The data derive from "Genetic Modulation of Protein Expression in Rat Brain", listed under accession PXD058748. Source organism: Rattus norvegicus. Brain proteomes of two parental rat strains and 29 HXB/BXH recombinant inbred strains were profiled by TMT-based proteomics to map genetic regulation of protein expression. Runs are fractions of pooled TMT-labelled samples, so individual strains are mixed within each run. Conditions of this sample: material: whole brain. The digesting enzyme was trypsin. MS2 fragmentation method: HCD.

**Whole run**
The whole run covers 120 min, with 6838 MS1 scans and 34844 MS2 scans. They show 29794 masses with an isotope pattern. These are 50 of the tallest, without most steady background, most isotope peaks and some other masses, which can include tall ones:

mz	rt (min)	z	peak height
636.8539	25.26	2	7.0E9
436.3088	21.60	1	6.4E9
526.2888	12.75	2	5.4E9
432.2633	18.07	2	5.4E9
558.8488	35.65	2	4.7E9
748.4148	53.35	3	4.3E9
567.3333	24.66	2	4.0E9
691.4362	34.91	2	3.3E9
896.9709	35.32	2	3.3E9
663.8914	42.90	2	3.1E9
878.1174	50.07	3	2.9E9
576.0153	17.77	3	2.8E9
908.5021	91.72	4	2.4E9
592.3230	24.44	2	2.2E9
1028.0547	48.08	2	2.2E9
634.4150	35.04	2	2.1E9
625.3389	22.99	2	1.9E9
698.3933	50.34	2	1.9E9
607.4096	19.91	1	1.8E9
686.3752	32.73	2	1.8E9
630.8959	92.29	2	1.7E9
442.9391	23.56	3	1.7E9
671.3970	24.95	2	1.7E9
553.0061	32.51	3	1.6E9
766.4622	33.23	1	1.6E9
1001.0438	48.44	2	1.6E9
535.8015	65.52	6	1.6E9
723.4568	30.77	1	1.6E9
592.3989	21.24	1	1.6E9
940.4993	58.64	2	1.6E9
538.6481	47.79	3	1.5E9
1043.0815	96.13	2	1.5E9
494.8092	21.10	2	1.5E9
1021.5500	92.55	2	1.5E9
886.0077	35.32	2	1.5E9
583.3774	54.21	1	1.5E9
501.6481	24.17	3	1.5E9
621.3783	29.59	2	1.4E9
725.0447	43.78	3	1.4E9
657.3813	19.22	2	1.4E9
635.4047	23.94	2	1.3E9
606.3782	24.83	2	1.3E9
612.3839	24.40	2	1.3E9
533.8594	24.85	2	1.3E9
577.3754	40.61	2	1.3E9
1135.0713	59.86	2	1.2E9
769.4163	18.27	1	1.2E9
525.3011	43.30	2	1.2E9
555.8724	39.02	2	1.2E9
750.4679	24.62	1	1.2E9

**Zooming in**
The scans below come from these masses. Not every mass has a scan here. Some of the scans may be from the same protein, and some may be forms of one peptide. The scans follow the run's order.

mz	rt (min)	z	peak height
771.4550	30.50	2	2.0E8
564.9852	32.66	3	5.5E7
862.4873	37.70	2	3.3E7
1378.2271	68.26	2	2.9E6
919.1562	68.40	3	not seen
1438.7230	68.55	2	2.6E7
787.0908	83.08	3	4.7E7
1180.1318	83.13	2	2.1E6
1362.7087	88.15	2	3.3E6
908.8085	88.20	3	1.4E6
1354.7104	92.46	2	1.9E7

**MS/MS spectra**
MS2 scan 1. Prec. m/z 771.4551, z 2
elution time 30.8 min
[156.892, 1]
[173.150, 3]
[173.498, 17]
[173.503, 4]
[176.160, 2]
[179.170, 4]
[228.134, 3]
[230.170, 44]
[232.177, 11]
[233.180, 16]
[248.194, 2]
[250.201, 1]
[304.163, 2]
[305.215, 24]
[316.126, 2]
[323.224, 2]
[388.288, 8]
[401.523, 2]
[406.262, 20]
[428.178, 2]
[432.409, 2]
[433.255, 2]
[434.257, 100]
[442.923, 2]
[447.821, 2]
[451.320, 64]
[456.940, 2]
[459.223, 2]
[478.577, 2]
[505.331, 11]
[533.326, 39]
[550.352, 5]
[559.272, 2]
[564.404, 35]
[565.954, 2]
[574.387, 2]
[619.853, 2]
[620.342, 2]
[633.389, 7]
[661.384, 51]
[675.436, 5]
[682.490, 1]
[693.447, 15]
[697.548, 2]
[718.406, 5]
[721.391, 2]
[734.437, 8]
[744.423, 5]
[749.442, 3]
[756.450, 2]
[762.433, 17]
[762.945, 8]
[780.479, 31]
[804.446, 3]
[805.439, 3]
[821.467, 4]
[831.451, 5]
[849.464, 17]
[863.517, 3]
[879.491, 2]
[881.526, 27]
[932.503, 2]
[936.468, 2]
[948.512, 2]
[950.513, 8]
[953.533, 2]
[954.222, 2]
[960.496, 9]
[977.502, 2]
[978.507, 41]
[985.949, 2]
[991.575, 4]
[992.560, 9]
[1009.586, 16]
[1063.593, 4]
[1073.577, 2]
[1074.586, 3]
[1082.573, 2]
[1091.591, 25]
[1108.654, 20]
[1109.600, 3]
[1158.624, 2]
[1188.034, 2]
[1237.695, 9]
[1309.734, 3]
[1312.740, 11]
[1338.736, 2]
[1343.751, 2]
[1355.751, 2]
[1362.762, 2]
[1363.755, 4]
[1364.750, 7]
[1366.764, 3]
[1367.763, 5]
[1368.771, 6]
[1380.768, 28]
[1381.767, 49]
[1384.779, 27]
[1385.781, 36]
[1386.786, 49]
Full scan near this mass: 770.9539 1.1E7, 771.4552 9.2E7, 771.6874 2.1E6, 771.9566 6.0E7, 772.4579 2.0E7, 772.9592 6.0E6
Proposed peptide: (tmtpro)-EVQTSELK(tmtpro), firm
Peak labels: VQ internal at 228.134, tag ion at 305.215, a1 at 406.262, b1 at 434.257, y1 at 451.320, a2 at 505.331, b2 at 533.326, y2 at 564.404, a3 at 633.389, b3 at 661.384, y3-H2O at 675.436, y3 at 693.447, a4 at 734.437, b4-H2O at 744.423, b4 at 762.433, prec-NH3^2+ at 762.945, y4 at 780.479, a5 at 821.467, b5-H2O at 831.451, b5 at 849.464, y5-H2O at 863.517, y5 at 881.526, a6 at 950.513, b6-H2O at 960.496, b6 at 978.507, y6-H2O at 991.575, y6-NH3 at 992.560, y6 at 1009.586, a7 at 1063.593, b7-H2O at 1073.577, b7-H2O isotope at 1074.586, b7 at 1091.591, y7 at 1108.654

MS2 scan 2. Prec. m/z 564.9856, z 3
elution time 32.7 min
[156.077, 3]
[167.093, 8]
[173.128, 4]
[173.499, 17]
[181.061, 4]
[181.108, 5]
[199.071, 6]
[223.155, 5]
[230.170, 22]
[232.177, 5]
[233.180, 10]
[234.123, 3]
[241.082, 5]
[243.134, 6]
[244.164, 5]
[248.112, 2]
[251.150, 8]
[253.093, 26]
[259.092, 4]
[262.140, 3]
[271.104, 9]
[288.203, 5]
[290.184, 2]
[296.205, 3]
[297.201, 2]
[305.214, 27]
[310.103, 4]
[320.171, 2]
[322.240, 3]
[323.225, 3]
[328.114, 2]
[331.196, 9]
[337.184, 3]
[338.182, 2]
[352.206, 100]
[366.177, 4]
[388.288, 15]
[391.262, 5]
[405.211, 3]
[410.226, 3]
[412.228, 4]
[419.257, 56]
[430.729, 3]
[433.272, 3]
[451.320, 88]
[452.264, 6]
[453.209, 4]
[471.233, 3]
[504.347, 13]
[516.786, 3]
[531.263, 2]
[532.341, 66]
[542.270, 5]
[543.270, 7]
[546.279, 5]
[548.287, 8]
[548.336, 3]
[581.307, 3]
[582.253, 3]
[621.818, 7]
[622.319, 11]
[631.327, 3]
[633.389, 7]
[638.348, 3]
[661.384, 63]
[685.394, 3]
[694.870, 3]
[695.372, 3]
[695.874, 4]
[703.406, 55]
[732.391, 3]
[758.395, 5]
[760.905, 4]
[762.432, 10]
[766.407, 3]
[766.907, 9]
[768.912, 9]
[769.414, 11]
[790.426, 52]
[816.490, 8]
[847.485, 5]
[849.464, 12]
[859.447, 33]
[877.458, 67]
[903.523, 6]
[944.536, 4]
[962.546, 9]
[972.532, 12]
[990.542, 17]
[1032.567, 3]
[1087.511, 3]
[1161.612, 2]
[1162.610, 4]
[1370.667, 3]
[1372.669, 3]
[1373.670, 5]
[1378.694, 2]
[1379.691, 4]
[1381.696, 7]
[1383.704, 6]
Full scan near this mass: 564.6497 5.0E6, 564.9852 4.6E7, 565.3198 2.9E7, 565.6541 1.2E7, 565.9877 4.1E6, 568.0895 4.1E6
Proposed peptide: (tmtpro)-NLEESLHDK(tmtpro), firm
Peak labels: LH-CO internal at 223.155, EE-H2O internal at 241.082, LE internal at 243.134, LH internal at 251.150, HD internal at 253.093, EE internal at 259.092, tag ion at 305.214, SLH-H2O internal at 320.171, SLH internal at 338.182, y3^2+ at 352.206, LHD internal at 366.177, a1 at 391.262, b1 at 419.257, y1 at 451.320, y5^2+ at 452.264, SLHD internal at 453.209, a2 at 504.347, y6^2+ at 516.786, b2 at 532.341, y2-H2O at 548.336, y7^2+ at 581.307, b8^2+ at 621.818, a3 at 633.389, b3 at 661.384, y3-H2O at 685.394, y3 at 703.406, a4 at 762.432, b4 at 790.426, y4 at 816.490, a5 at 849.464, b5-H2O at 859.447, b5 at 877.458, y5 at 903.523, a6 at 962.546, b6-H2O at 972.532, b6 at 990.542, y6 at 1032.567, y7 at 1161.612

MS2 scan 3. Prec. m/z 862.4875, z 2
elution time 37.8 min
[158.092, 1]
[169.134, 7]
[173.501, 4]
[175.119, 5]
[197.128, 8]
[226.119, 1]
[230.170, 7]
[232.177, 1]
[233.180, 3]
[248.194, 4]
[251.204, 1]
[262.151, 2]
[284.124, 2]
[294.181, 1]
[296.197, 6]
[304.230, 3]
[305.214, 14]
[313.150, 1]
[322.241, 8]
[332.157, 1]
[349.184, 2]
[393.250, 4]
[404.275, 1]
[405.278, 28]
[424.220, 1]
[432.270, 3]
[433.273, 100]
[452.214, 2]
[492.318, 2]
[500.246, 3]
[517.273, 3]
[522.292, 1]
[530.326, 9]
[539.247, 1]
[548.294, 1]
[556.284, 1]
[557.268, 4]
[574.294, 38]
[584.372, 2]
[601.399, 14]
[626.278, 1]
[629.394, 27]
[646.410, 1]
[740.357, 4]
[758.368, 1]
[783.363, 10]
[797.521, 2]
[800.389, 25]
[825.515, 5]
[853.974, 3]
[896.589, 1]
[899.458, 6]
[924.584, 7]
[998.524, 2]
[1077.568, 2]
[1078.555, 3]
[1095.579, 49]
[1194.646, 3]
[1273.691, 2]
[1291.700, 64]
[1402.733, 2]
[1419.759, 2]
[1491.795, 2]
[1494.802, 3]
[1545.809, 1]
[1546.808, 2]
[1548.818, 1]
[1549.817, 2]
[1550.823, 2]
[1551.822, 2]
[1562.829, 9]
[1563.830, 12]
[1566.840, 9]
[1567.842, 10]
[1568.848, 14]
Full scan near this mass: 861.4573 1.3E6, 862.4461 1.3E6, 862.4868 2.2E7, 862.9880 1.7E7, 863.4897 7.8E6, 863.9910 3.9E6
Proposed peptide: (tmtpro)-QPVPVVPEGPASSR, firm
Peak labels: y1-NH3 at 158.092, PV-CO internal at 169.134, y1 at 175.119, PV internal at 197.128, GPA internal at 226.119, y2 at 262.151, PEG internal at 284.124, PVP internal at 294.181, VPV internal at 296.197, tag ion at 305.214, GPAS internal at 313.150, y3-NH3 at 332.157, y3 at 349.184, PVPV internal at 393.250, a1 at 405.278, b1 at 433.273, PEGPA internal at 452.214, PVPVV internal at 492.318, y5-NH3 at 500.246, y5 at 517.273, PVVPE internal at 522.292, b2 at 530.326, PEGPAS internal at 539.247, y11^2+ at 548.294, y6-H2O at 556.284, y6-NH3 at 557.268, y6 at 574.294, a3 at 601.399, b3 at 629.394, y8-NH3 at 783.363, a5 at 797.521, y8 at 800.389, b5 at 825.515, prec-NH3^2+ at 853.974, a6 at 896.589, y9 at 899.458, b6 at 924.584, y10 at 998.524, y11-H2O at 1077.568, y11-NH3 at 1078.555, y11 at 1095.579, y12 at 1194.646, y13-H2O at 1273.691, y13 at 1291.700

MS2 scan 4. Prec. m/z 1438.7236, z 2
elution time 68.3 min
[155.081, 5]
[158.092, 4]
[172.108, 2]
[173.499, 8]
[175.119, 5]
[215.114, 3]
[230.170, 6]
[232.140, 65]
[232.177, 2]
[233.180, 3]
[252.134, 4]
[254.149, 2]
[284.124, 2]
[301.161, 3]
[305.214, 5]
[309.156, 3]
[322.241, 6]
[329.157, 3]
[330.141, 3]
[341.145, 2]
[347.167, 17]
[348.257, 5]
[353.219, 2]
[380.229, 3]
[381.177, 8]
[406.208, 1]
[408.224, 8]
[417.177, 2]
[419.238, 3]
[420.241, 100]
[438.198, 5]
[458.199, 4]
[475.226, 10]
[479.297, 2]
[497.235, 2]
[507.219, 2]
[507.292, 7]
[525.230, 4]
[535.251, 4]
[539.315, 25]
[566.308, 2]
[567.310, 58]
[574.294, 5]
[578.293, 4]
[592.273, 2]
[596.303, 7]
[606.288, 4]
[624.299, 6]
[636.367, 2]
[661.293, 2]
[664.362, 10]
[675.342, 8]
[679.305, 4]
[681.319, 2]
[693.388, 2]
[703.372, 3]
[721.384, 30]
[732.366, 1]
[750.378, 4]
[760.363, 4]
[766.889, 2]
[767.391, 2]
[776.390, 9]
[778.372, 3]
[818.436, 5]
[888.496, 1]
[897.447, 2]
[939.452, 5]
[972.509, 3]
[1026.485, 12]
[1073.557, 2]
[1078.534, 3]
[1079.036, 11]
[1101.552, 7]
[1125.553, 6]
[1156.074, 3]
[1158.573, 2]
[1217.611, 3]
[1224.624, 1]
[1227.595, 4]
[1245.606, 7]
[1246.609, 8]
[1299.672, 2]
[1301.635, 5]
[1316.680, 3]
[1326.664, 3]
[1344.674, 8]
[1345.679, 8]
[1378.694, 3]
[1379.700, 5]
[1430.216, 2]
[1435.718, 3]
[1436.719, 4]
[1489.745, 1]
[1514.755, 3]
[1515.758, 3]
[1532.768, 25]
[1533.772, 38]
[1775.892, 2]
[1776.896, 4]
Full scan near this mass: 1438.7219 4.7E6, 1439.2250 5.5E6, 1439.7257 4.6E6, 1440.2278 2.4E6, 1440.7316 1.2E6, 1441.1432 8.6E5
Proposed peptide: (tmtpro)-DFPGPPGEGSVPGPGVVSYTTVQDGR, firm
Peak labels: PG internal at 155.081, y1-NH3 at 158.092, y1 at 175.119, y2-NH3 at 215.114, y2 at 232.140, PGP internal at 252.134, VPG internal at 254.149, PGE internal at 284.124, tag ion at 305.214, GPPG internal at 309.156, y3-H2O at 329.157, y3-NH3 at 330.141, PGEG internal at 341.145, y3 at 347.167, PGVV internal at 353.219, PPGE internal at 381.177, PGPPG internal at 406.208, PGPGV internal at 408.224, b1 at 420.241, PPGEG internal at 438.198, y4-NH3 at 458.199, y4 at 475.226, PGPGVV internal at 507.292, PPGEGS internal at 525.230, PGPPGE internal at 535.251, a2 at 539.315, b2 at 567.310, y5 at 574.294, a3 at 636.367, b3 at 664.362, y6 at 675.342, a4 at 693.388, b4-H2O at 703.372, b4 at 721.384, y15^2+ at 766.889, y15^2+ isotope at 767.391, y7 at 776.390, b5 at 818.436, y8 at 939.452, b7 at 972.509, y9 at 1026.485, a8 at 1073.557, y22^2+ at 1078.534, b8 at 1101.552, y10 at 1125.553, b9 at 1158.573, a10 at 1217.611, y11 at 1224.624, b10-H2O at 1227.595, b10 at 1245.606, b10 isotope at 1246.609, a11 at 1316.680, b11-H2O at 1326.664, b11 at 1344.674, b11 isotope at 1345.679, y13 at 1378.694, y13 isotope at 1379.700, prec-NH3^2+ at 1430.216, y14 at 1435.718, y14 isotope at 1436.719, y15-H2O at 1514.755, y15-H2O isotope at 1515.758, y15 at 1532.768, y15 isotope at 1533.772, y18 at 1775.892

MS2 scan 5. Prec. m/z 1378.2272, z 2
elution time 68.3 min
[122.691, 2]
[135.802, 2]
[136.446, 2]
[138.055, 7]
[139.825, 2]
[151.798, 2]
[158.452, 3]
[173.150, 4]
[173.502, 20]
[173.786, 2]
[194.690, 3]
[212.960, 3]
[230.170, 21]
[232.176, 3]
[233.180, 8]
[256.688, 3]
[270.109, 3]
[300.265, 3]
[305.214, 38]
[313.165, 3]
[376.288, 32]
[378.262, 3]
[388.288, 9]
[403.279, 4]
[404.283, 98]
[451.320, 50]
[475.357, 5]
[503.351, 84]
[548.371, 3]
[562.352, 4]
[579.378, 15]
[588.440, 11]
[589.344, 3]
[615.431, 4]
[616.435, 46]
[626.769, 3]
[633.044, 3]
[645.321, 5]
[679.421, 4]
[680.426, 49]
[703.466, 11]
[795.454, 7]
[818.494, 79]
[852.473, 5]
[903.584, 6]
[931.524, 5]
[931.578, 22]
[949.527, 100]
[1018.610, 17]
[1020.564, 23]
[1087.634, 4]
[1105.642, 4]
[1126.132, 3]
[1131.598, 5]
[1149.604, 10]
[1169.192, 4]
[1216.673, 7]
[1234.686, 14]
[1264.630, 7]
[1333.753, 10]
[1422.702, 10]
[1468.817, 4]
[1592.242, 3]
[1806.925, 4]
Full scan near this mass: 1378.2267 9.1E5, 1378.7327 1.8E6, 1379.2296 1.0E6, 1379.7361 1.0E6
Proposed peptide: (tmtpro)-VVISDISSEVGTDEAPGDTQK(tmtpro), firm
Peak labels: PGD internal at 270.109, tag ion at 305.214, a1 at 376.288, b1 at 404.283, y1 at 451.320, a2 at 475.357, b2 at 503.351, y2-NH3 at 562.352, y2 at 579.378, a3 at 588.440, b3 at 616.435, y3 at 680.426, b4 at 703.466, y4 at 795.454, b5 at 818.494, y5 at 852.473, a6 at 903.584, y6-H2O at 931.524, b6 at 931.578, y6 at 949.527, b7 at 1018.610, y7 at 1020.564, b8-H2O at 1087.634, b8 at 1105.642, y8-H2O at 1131.598, y8 at 1149.604, b9-H2O at 1216.673, b9 at 1234.686, y9 at 1264.630, b10 at 1333.753, y11 at 1422.702, b15 at 1806.925

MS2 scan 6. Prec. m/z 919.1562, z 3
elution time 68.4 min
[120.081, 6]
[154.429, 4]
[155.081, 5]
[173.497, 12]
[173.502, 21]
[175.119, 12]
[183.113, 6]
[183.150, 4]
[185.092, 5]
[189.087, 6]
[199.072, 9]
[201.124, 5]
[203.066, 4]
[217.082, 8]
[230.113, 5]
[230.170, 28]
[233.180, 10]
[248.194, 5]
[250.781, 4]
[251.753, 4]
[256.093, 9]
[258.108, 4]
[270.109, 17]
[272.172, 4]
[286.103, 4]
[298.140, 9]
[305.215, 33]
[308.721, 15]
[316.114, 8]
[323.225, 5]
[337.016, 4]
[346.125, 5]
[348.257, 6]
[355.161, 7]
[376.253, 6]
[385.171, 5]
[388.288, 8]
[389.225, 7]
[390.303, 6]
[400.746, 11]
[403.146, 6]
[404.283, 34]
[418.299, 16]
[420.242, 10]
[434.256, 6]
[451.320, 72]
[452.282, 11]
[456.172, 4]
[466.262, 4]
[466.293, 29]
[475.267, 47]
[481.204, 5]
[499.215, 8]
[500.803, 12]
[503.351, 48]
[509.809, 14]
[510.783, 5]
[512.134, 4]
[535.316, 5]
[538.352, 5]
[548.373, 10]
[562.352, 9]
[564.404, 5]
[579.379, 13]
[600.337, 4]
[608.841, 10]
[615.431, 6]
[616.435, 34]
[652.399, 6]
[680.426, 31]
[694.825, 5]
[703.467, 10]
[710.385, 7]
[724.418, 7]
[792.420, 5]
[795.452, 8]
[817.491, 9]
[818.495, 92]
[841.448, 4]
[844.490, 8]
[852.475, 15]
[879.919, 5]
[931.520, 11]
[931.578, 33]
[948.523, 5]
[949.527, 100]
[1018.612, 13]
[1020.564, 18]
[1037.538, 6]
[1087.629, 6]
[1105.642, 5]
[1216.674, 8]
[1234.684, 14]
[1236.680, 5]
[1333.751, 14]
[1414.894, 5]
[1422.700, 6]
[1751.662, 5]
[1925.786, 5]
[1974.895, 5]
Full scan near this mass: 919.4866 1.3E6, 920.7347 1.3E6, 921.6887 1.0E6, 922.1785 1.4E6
Same neutral mass as scan 5, in a different charge state and at about the same time. Shared peaks include scan 5's y1, y2, y3, y4, y5, y6, y7 and y11.
Proposed peptide: (tmtpro)-VVISDISSEVGTDEAPGDTQK(tmtpro), firm
Peak labels: PG internal at 155.081, IS-H2O internal at 183.113, SE-CO internal at 189.087, SE-H2O internal at 199.072, IS internal at 201.124, SD internal at 203.066, SE internal at 217.082, TQ internal at 230.113, PGD internal at 270.109, EAP internal at 298.140, tag ion at 305.215, DEA internal at 316.114, TDE internal at 346.125, EAPG internal at 355.161, y4-H2O^2+ at 389.225, GTDE internal at 403.146, b1 at 404.283, y1 at 451.320, y6-H2O^2+ at 466.262, y6^2+ at 475.267, PGDTQ internal at 499.215, b2 at 503.351, y7^2+ at 510.783, y2-NH3 at 562.352, y2 at 579.379, b3 at 616.435, y3 at 680.426, b4 at 703.467, y4 at 795.452, b5 at 818.495, y5 at 852.475, y6-H2O at 931.520, b6 at 931.578, y6 at 949.527, b7 at 1018.612, y7 at 1020.564, b8-H2O at 1087.629, b8 at 1105.642, b9-H2O at 1216.674, b9 at 1234.684, b10 at 1333.751, y11 at 1422.700

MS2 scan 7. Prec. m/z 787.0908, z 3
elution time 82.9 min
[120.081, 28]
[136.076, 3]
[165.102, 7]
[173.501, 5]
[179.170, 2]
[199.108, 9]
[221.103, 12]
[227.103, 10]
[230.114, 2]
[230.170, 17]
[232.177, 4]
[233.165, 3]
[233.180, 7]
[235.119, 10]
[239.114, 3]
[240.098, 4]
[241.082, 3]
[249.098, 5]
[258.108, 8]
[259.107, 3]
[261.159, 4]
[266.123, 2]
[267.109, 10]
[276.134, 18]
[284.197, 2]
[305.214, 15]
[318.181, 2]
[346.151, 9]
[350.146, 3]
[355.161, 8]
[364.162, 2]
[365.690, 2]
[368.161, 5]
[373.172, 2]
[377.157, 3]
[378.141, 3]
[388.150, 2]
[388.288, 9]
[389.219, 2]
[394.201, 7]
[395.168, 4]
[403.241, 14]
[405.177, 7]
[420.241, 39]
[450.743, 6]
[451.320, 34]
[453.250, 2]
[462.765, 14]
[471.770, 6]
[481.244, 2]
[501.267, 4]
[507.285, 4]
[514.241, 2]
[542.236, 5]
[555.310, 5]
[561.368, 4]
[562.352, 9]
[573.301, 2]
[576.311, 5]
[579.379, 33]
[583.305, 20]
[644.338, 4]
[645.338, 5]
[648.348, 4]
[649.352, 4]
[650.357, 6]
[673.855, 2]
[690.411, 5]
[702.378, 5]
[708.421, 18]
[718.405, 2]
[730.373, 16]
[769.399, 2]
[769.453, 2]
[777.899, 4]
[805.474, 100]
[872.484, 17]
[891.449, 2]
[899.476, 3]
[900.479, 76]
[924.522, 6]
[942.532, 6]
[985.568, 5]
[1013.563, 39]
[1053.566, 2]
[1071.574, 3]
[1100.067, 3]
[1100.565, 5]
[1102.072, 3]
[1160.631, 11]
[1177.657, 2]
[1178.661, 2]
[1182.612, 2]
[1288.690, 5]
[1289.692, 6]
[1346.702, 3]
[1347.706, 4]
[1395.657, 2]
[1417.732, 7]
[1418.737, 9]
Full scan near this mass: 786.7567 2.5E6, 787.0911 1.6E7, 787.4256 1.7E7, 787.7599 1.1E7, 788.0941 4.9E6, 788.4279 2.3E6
Proposed peptide: (tmtpro)-DYFGLIFQEHPEQK(tmtpro), firm
Peak labels: immonium F at 120.081, immonium Y at 136.076, PE-CO internal at 199.108, PE internal at 227.103, QE-CO internal at 230.114, IF-CO internal at 233.165, HP internal at 235.119, EH-CO internal at 239.114, QE-H2O internal at 240.098, EH-H2O internal at 249.098, QE internal at 258.108, IF internal at 261.159, EH internal at 267.109, FQ internal at 276.134, GLI internal at 284.197, tag ion at 305.214, FGL internal at 318.181, EHP-H2O internal at 346.151, PEQ internal at 355.161, EHP internal at 364.162, YFG internal at 368.161, QEH-H2O internal at 377.157, IFQ internal at 389.219, QEH internal at 395.168, y4^2+ at 403.241, FQE internal at 405.177, b1 at 420.241, y1 at 451.320, y5-H2O^2+ at 462.765, y5^2+ at 471.770, YFGL internal at 481.244, FQEH internal at 542.236, a2 at 555.310, y2-H2O at 561.368, y2-NH3 at 562.352, y2 at 579.379, b2 at 583.305, y8^2+ at 673.855, y3-H2O at 690.411, a3 at 702.378, y3 at 708.421, b3 at 730.373, b10^2+ at 777.899, y4 at 805.474, a5 at 872.484, b5 at 900.479, y5-H2O at 924.522, y5 at 942.532, a6 at 985.568, b6 at 1013.563, y6-H2O at 1053.566, y6 at 1071.574, b7 at 1160.631, y7-NH3 at 1182.612, b8 at 1288.690, b8 isotope at 1289.692, y8 at 1346.702, y8 isotope at 1347.706, b9 at 1417.732, b9 isotope at 1418.737

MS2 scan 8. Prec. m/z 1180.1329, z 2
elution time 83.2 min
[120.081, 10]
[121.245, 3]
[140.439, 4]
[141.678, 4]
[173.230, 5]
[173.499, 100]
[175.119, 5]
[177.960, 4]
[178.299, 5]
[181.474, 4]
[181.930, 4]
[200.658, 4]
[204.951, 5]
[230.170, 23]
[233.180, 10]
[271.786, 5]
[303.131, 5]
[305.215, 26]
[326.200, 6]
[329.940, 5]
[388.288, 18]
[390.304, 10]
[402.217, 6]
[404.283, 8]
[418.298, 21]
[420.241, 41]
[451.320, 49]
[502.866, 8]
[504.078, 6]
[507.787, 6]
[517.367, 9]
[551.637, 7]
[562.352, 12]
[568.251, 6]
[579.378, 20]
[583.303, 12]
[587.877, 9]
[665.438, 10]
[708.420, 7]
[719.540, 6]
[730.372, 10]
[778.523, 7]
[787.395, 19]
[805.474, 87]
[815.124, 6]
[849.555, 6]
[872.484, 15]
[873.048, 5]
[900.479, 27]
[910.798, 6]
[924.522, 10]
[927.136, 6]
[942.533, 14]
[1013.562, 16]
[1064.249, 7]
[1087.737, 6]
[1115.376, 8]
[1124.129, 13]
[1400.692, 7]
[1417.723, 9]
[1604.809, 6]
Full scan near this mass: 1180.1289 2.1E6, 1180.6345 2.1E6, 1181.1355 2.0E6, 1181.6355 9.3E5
Same neutral mass as scan 7, in a different charge state and at about the same time. The peaks in common include scan 7's b5, b6, b9, y1, y2, y3, y4 and y5.
Proposed peptide: (tmtpro)-DYFGLIFQEHPEQK(tmtpro), firm
Peak labels: immonium F at 120.081, tag ion at 305.215, b1 at 420.241, y1 at 451.320, y2-NH3 at 562.352, y2 at 579.378, b2 at 583.303, y3 at 708.420, b3 at 730.372, b4 at 787.395, y4 at 805.474, a5 at 872.484, b5 at 900.479, y5-H2O at 924.522, y5 at 942.533, b6 at 1013.562, b9 at 1417.723

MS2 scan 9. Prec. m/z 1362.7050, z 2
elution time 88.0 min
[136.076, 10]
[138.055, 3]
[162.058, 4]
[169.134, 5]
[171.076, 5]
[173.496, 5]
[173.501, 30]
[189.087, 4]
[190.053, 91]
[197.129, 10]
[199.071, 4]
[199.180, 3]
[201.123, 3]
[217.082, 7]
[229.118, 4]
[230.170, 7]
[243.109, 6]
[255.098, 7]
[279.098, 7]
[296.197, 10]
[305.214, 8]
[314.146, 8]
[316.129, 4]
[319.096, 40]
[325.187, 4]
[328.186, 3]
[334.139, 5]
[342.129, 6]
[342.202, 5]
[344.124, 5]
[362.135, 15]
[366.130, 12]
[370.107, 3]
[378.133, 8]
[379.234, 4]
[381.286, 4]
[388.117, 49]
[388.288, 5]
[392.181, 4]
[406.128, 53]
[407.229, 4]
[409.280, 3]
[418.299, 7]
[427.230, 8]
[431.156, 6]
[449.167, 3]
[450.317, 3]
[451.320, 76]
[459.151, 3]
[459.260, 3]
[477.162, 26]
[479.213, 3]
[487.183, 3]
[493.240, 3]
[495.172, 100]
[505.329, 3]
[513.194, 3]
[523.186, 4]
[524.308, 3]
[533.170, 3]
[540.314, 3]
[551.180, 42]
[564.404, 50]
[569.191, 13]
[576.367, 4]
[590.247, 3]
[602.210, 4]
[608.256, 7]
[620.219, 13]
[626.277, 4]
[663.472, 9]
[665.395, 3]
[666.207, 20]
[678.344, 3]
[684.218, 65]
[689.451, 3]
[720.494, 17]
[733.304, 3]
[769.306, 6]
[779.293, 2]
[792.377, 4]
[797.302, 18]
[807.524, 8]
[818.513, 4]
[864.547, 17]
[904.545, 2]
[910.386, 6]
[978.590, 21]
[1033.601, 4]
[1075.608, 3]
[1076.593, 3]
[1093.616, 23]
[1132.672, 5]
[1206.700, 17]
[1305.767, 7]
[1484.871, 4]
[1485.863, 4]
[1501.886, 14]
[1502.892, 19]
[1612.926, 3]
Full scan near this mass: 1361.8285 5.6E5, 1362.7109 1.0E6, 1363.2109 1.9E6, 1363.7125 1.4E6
Proposed peptide: (ac)-M(ox)ESYDIIANQPVVIDNGSGVIK(tmtpro), firm
Peak labels: immonium Y at 136.076, a1 at 162.058, PV-CO internal at 169.134, ES-CO internal at 189.087, b1 at 190.053, PV internal at 197.129, ES-H2O internal at 199.071, DI-CO internal at 201.123, ES internal at 217.082, DI internal at 229.118, NQ internal at 243.109, b2-CH4SO at 255.098, YD internal at 279.098, PVV internal at 296.197, tag ion at 305.214, ANQ internal at 314.146, b2 at 319.096, QPV internal at 325.187, VID internal at 328.186, b3-CH4SO at 342.129, DII internal at 342.202, SYD internal at 366.130, a3 at 378.133, b3-H2O at 388.117, YDI internal at 392.181, b3 at 406.128, PVVI internal at 409.280, IANQ internal at 427.230, y1 at 451.320, SYDI internal at 479.213, ESYD internal at 495.172, PVVID internal at 524.308, b4-H2O at 551.180, y2 at 564.404, b4 at 569.191, b5-CH4SO at 620.219, y3 at 663.472, b5-H2O at 666.207, b5 at 684.218, y4 at 720.494, b6-CH4SO at 733.304, a6 at 769.306, b6-H2O at 779.293, b6 at 797.302, y5 at 807.524, y6 at 864.547, b7 at 910.386, y7 at 978.590, y8-H2O at 1075.608, y8-NH3 at 1076.593, y8 at 1093.616, y9 at 1206.700, y10 at 1305.767, y12-NH3 at 1484.871, y12-NH3 isotope at 1485.863, y12 at 1501.886, y12 isotope at 1502.892, y13-NH3 at 1612.926

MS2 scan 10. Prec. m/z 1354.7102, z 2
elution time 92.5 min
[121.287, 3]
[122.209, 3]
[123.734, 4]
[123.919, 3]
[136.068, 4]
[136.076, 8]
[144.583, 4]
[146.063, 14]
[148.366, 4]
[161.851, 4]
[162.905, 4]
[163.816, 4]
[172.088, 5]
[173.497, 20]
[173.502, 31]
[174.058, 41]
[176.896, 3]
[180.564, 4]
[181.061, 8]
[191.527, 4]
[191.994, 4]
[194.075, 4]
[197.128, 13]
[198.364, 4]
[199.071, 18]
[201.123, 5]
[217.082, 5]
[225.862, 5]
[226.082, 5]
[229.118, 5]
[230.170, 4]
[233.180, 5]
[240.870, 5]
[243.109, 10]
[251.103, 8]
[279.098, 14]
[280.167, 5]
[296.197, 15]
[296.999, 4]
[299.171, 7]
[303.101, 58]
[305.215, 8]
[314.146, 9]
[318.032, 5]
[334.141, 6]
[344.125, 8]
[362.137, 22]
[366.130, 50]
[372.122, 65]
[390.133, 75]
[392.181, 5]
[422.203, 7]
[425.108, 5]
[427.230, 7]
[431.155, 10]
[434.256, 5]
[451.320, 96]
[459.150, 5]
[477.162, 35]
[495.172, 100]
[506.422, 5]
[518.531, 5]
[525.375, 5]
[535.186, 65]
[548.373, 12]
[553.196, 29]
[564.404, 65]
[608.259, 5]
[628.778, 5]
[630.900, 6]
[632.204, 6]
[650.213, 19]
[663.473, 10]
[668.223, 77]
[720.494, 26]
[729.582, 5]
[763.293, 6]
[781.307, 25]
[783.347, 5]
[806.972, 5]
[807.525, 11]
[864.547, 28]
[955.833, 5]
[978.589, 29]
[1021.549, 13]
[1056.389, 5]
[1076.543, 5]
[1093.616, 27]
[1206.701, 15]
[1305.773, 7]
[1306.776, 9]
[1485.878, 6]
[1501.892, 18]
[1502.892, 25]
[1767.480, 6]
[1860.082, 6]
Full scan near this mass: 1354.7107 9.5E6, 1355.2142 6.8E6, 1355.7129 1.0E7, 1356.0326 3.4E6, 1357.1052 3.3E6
Compared with scan 9, this peptide measures about 15.99 Da lighter. Recurring here: scan 9's y4, y5, y6, y7, y8, y9, y10 and y12. Shifted by that mass: scan 9's b1 to 174.058, b2 to 303.101, b3 to 390.133, b4 to 553.196, b5 to 668.223.
Proposed peptide: (ac)-MESYDIIANQPVVIDNGSGVIK(tmtpro), firm
Peak labels: immonium Y at 136.076, a1 at 146.063, b1 at 174.058, PV internal at 197.128, ES-H2O internal at 199.071, DI-CO internal at 201.123, ES internal at 217.082, DI internal at 229.118, NQ internal at 243.109, SY internal at 251.103, YD internal at 279.098, PVV internal at 296.197, IAN internal at 299.171, b2 at 303.101, tag ion at 305.215, ANQ internal at 314.146, a3 at 362.137, SYD internal at 366.130, b3-H2O at 372.122, b3 at 390.133, YDI internal at 392.181, IANQ internal at 427.230, y1 at 451.320, ESYD internal at 495.172, b4-H2O at 535.186, b4 at 553.196, y2 at 564.404, b5-H2O at 650.213, y3 at 663.473, b5 at 668.223, y4 at 720.494, b6-H2O at 763.293, b6 at 781.307, y13-NH3^2+ at 806.972, y5 at 807.525, y6 at 864.547, y7 at 978.589, y8 at 1093.616, y9 at 1206.701, y10 at 1305.773, y10 isotope at 1306.776, y12 at 1501.892, y12 isotope at 1502.892

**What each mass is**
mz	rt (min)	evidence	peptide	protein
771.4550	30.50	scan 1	(tmtpro)-EVQTSELK(tmtpro)	Epb41l2
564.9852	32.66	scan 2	(tmtpro)-NLEESLHDK(tmtpro)	Ppfia2
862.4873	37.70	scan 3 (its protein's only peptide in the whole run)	(tmtpro)-QPVPVVPEGPASSR	Ajm1 (rests on one peptide)
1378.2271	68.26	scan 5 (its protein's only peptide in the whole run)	(tmtpro)-VVISDISSEVGTDEAPGDTQK(tmtpro)	Slk (rests on one peptide)
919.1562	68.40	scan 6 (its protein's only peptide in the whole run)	(tmtpro)-VVISDISSEVGTDEAPGDTQK(tmtpro)	Slk (rests on one peptide)
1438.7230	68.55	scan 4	(tmtpro)-DFPGPPGEGSVPGPGVVSYTTVQDGR	Epb41l2
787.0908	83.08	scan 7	(tmtpro)-DYFGLIFQEHPEQK(tmtpro)	Epb41l2
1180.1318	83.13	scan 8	(tmtpro)-DYFGLIFQEHPEQK(tmtpro)	Epb41l2
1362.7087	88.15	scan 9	(ac)-M(ox)ESYDIIANQPVVIDNGSGVIK(tmtpro)	a variant or close relative of Actr1a
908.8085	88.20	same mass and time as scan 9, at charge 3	(ac)-M(ox)ESYDIIANQPVVIDNGSGVIK(tmtpro)	a variant or close relative of Actr1a
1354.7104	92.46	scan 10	(ac)-MESYDIIANQPVVIDNGSGVIK(tmtpro)	a variant or close relative of Actr1a

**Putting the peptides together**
- Scans 1, 4, 7 and 8: 3 peptides of Erythrocyte membrane protein band 4.1-like 2 (Epb41l2, A0A0G2K162). These scans cover residues 191-198, 252-265 and 561-586 of its 1048 residues.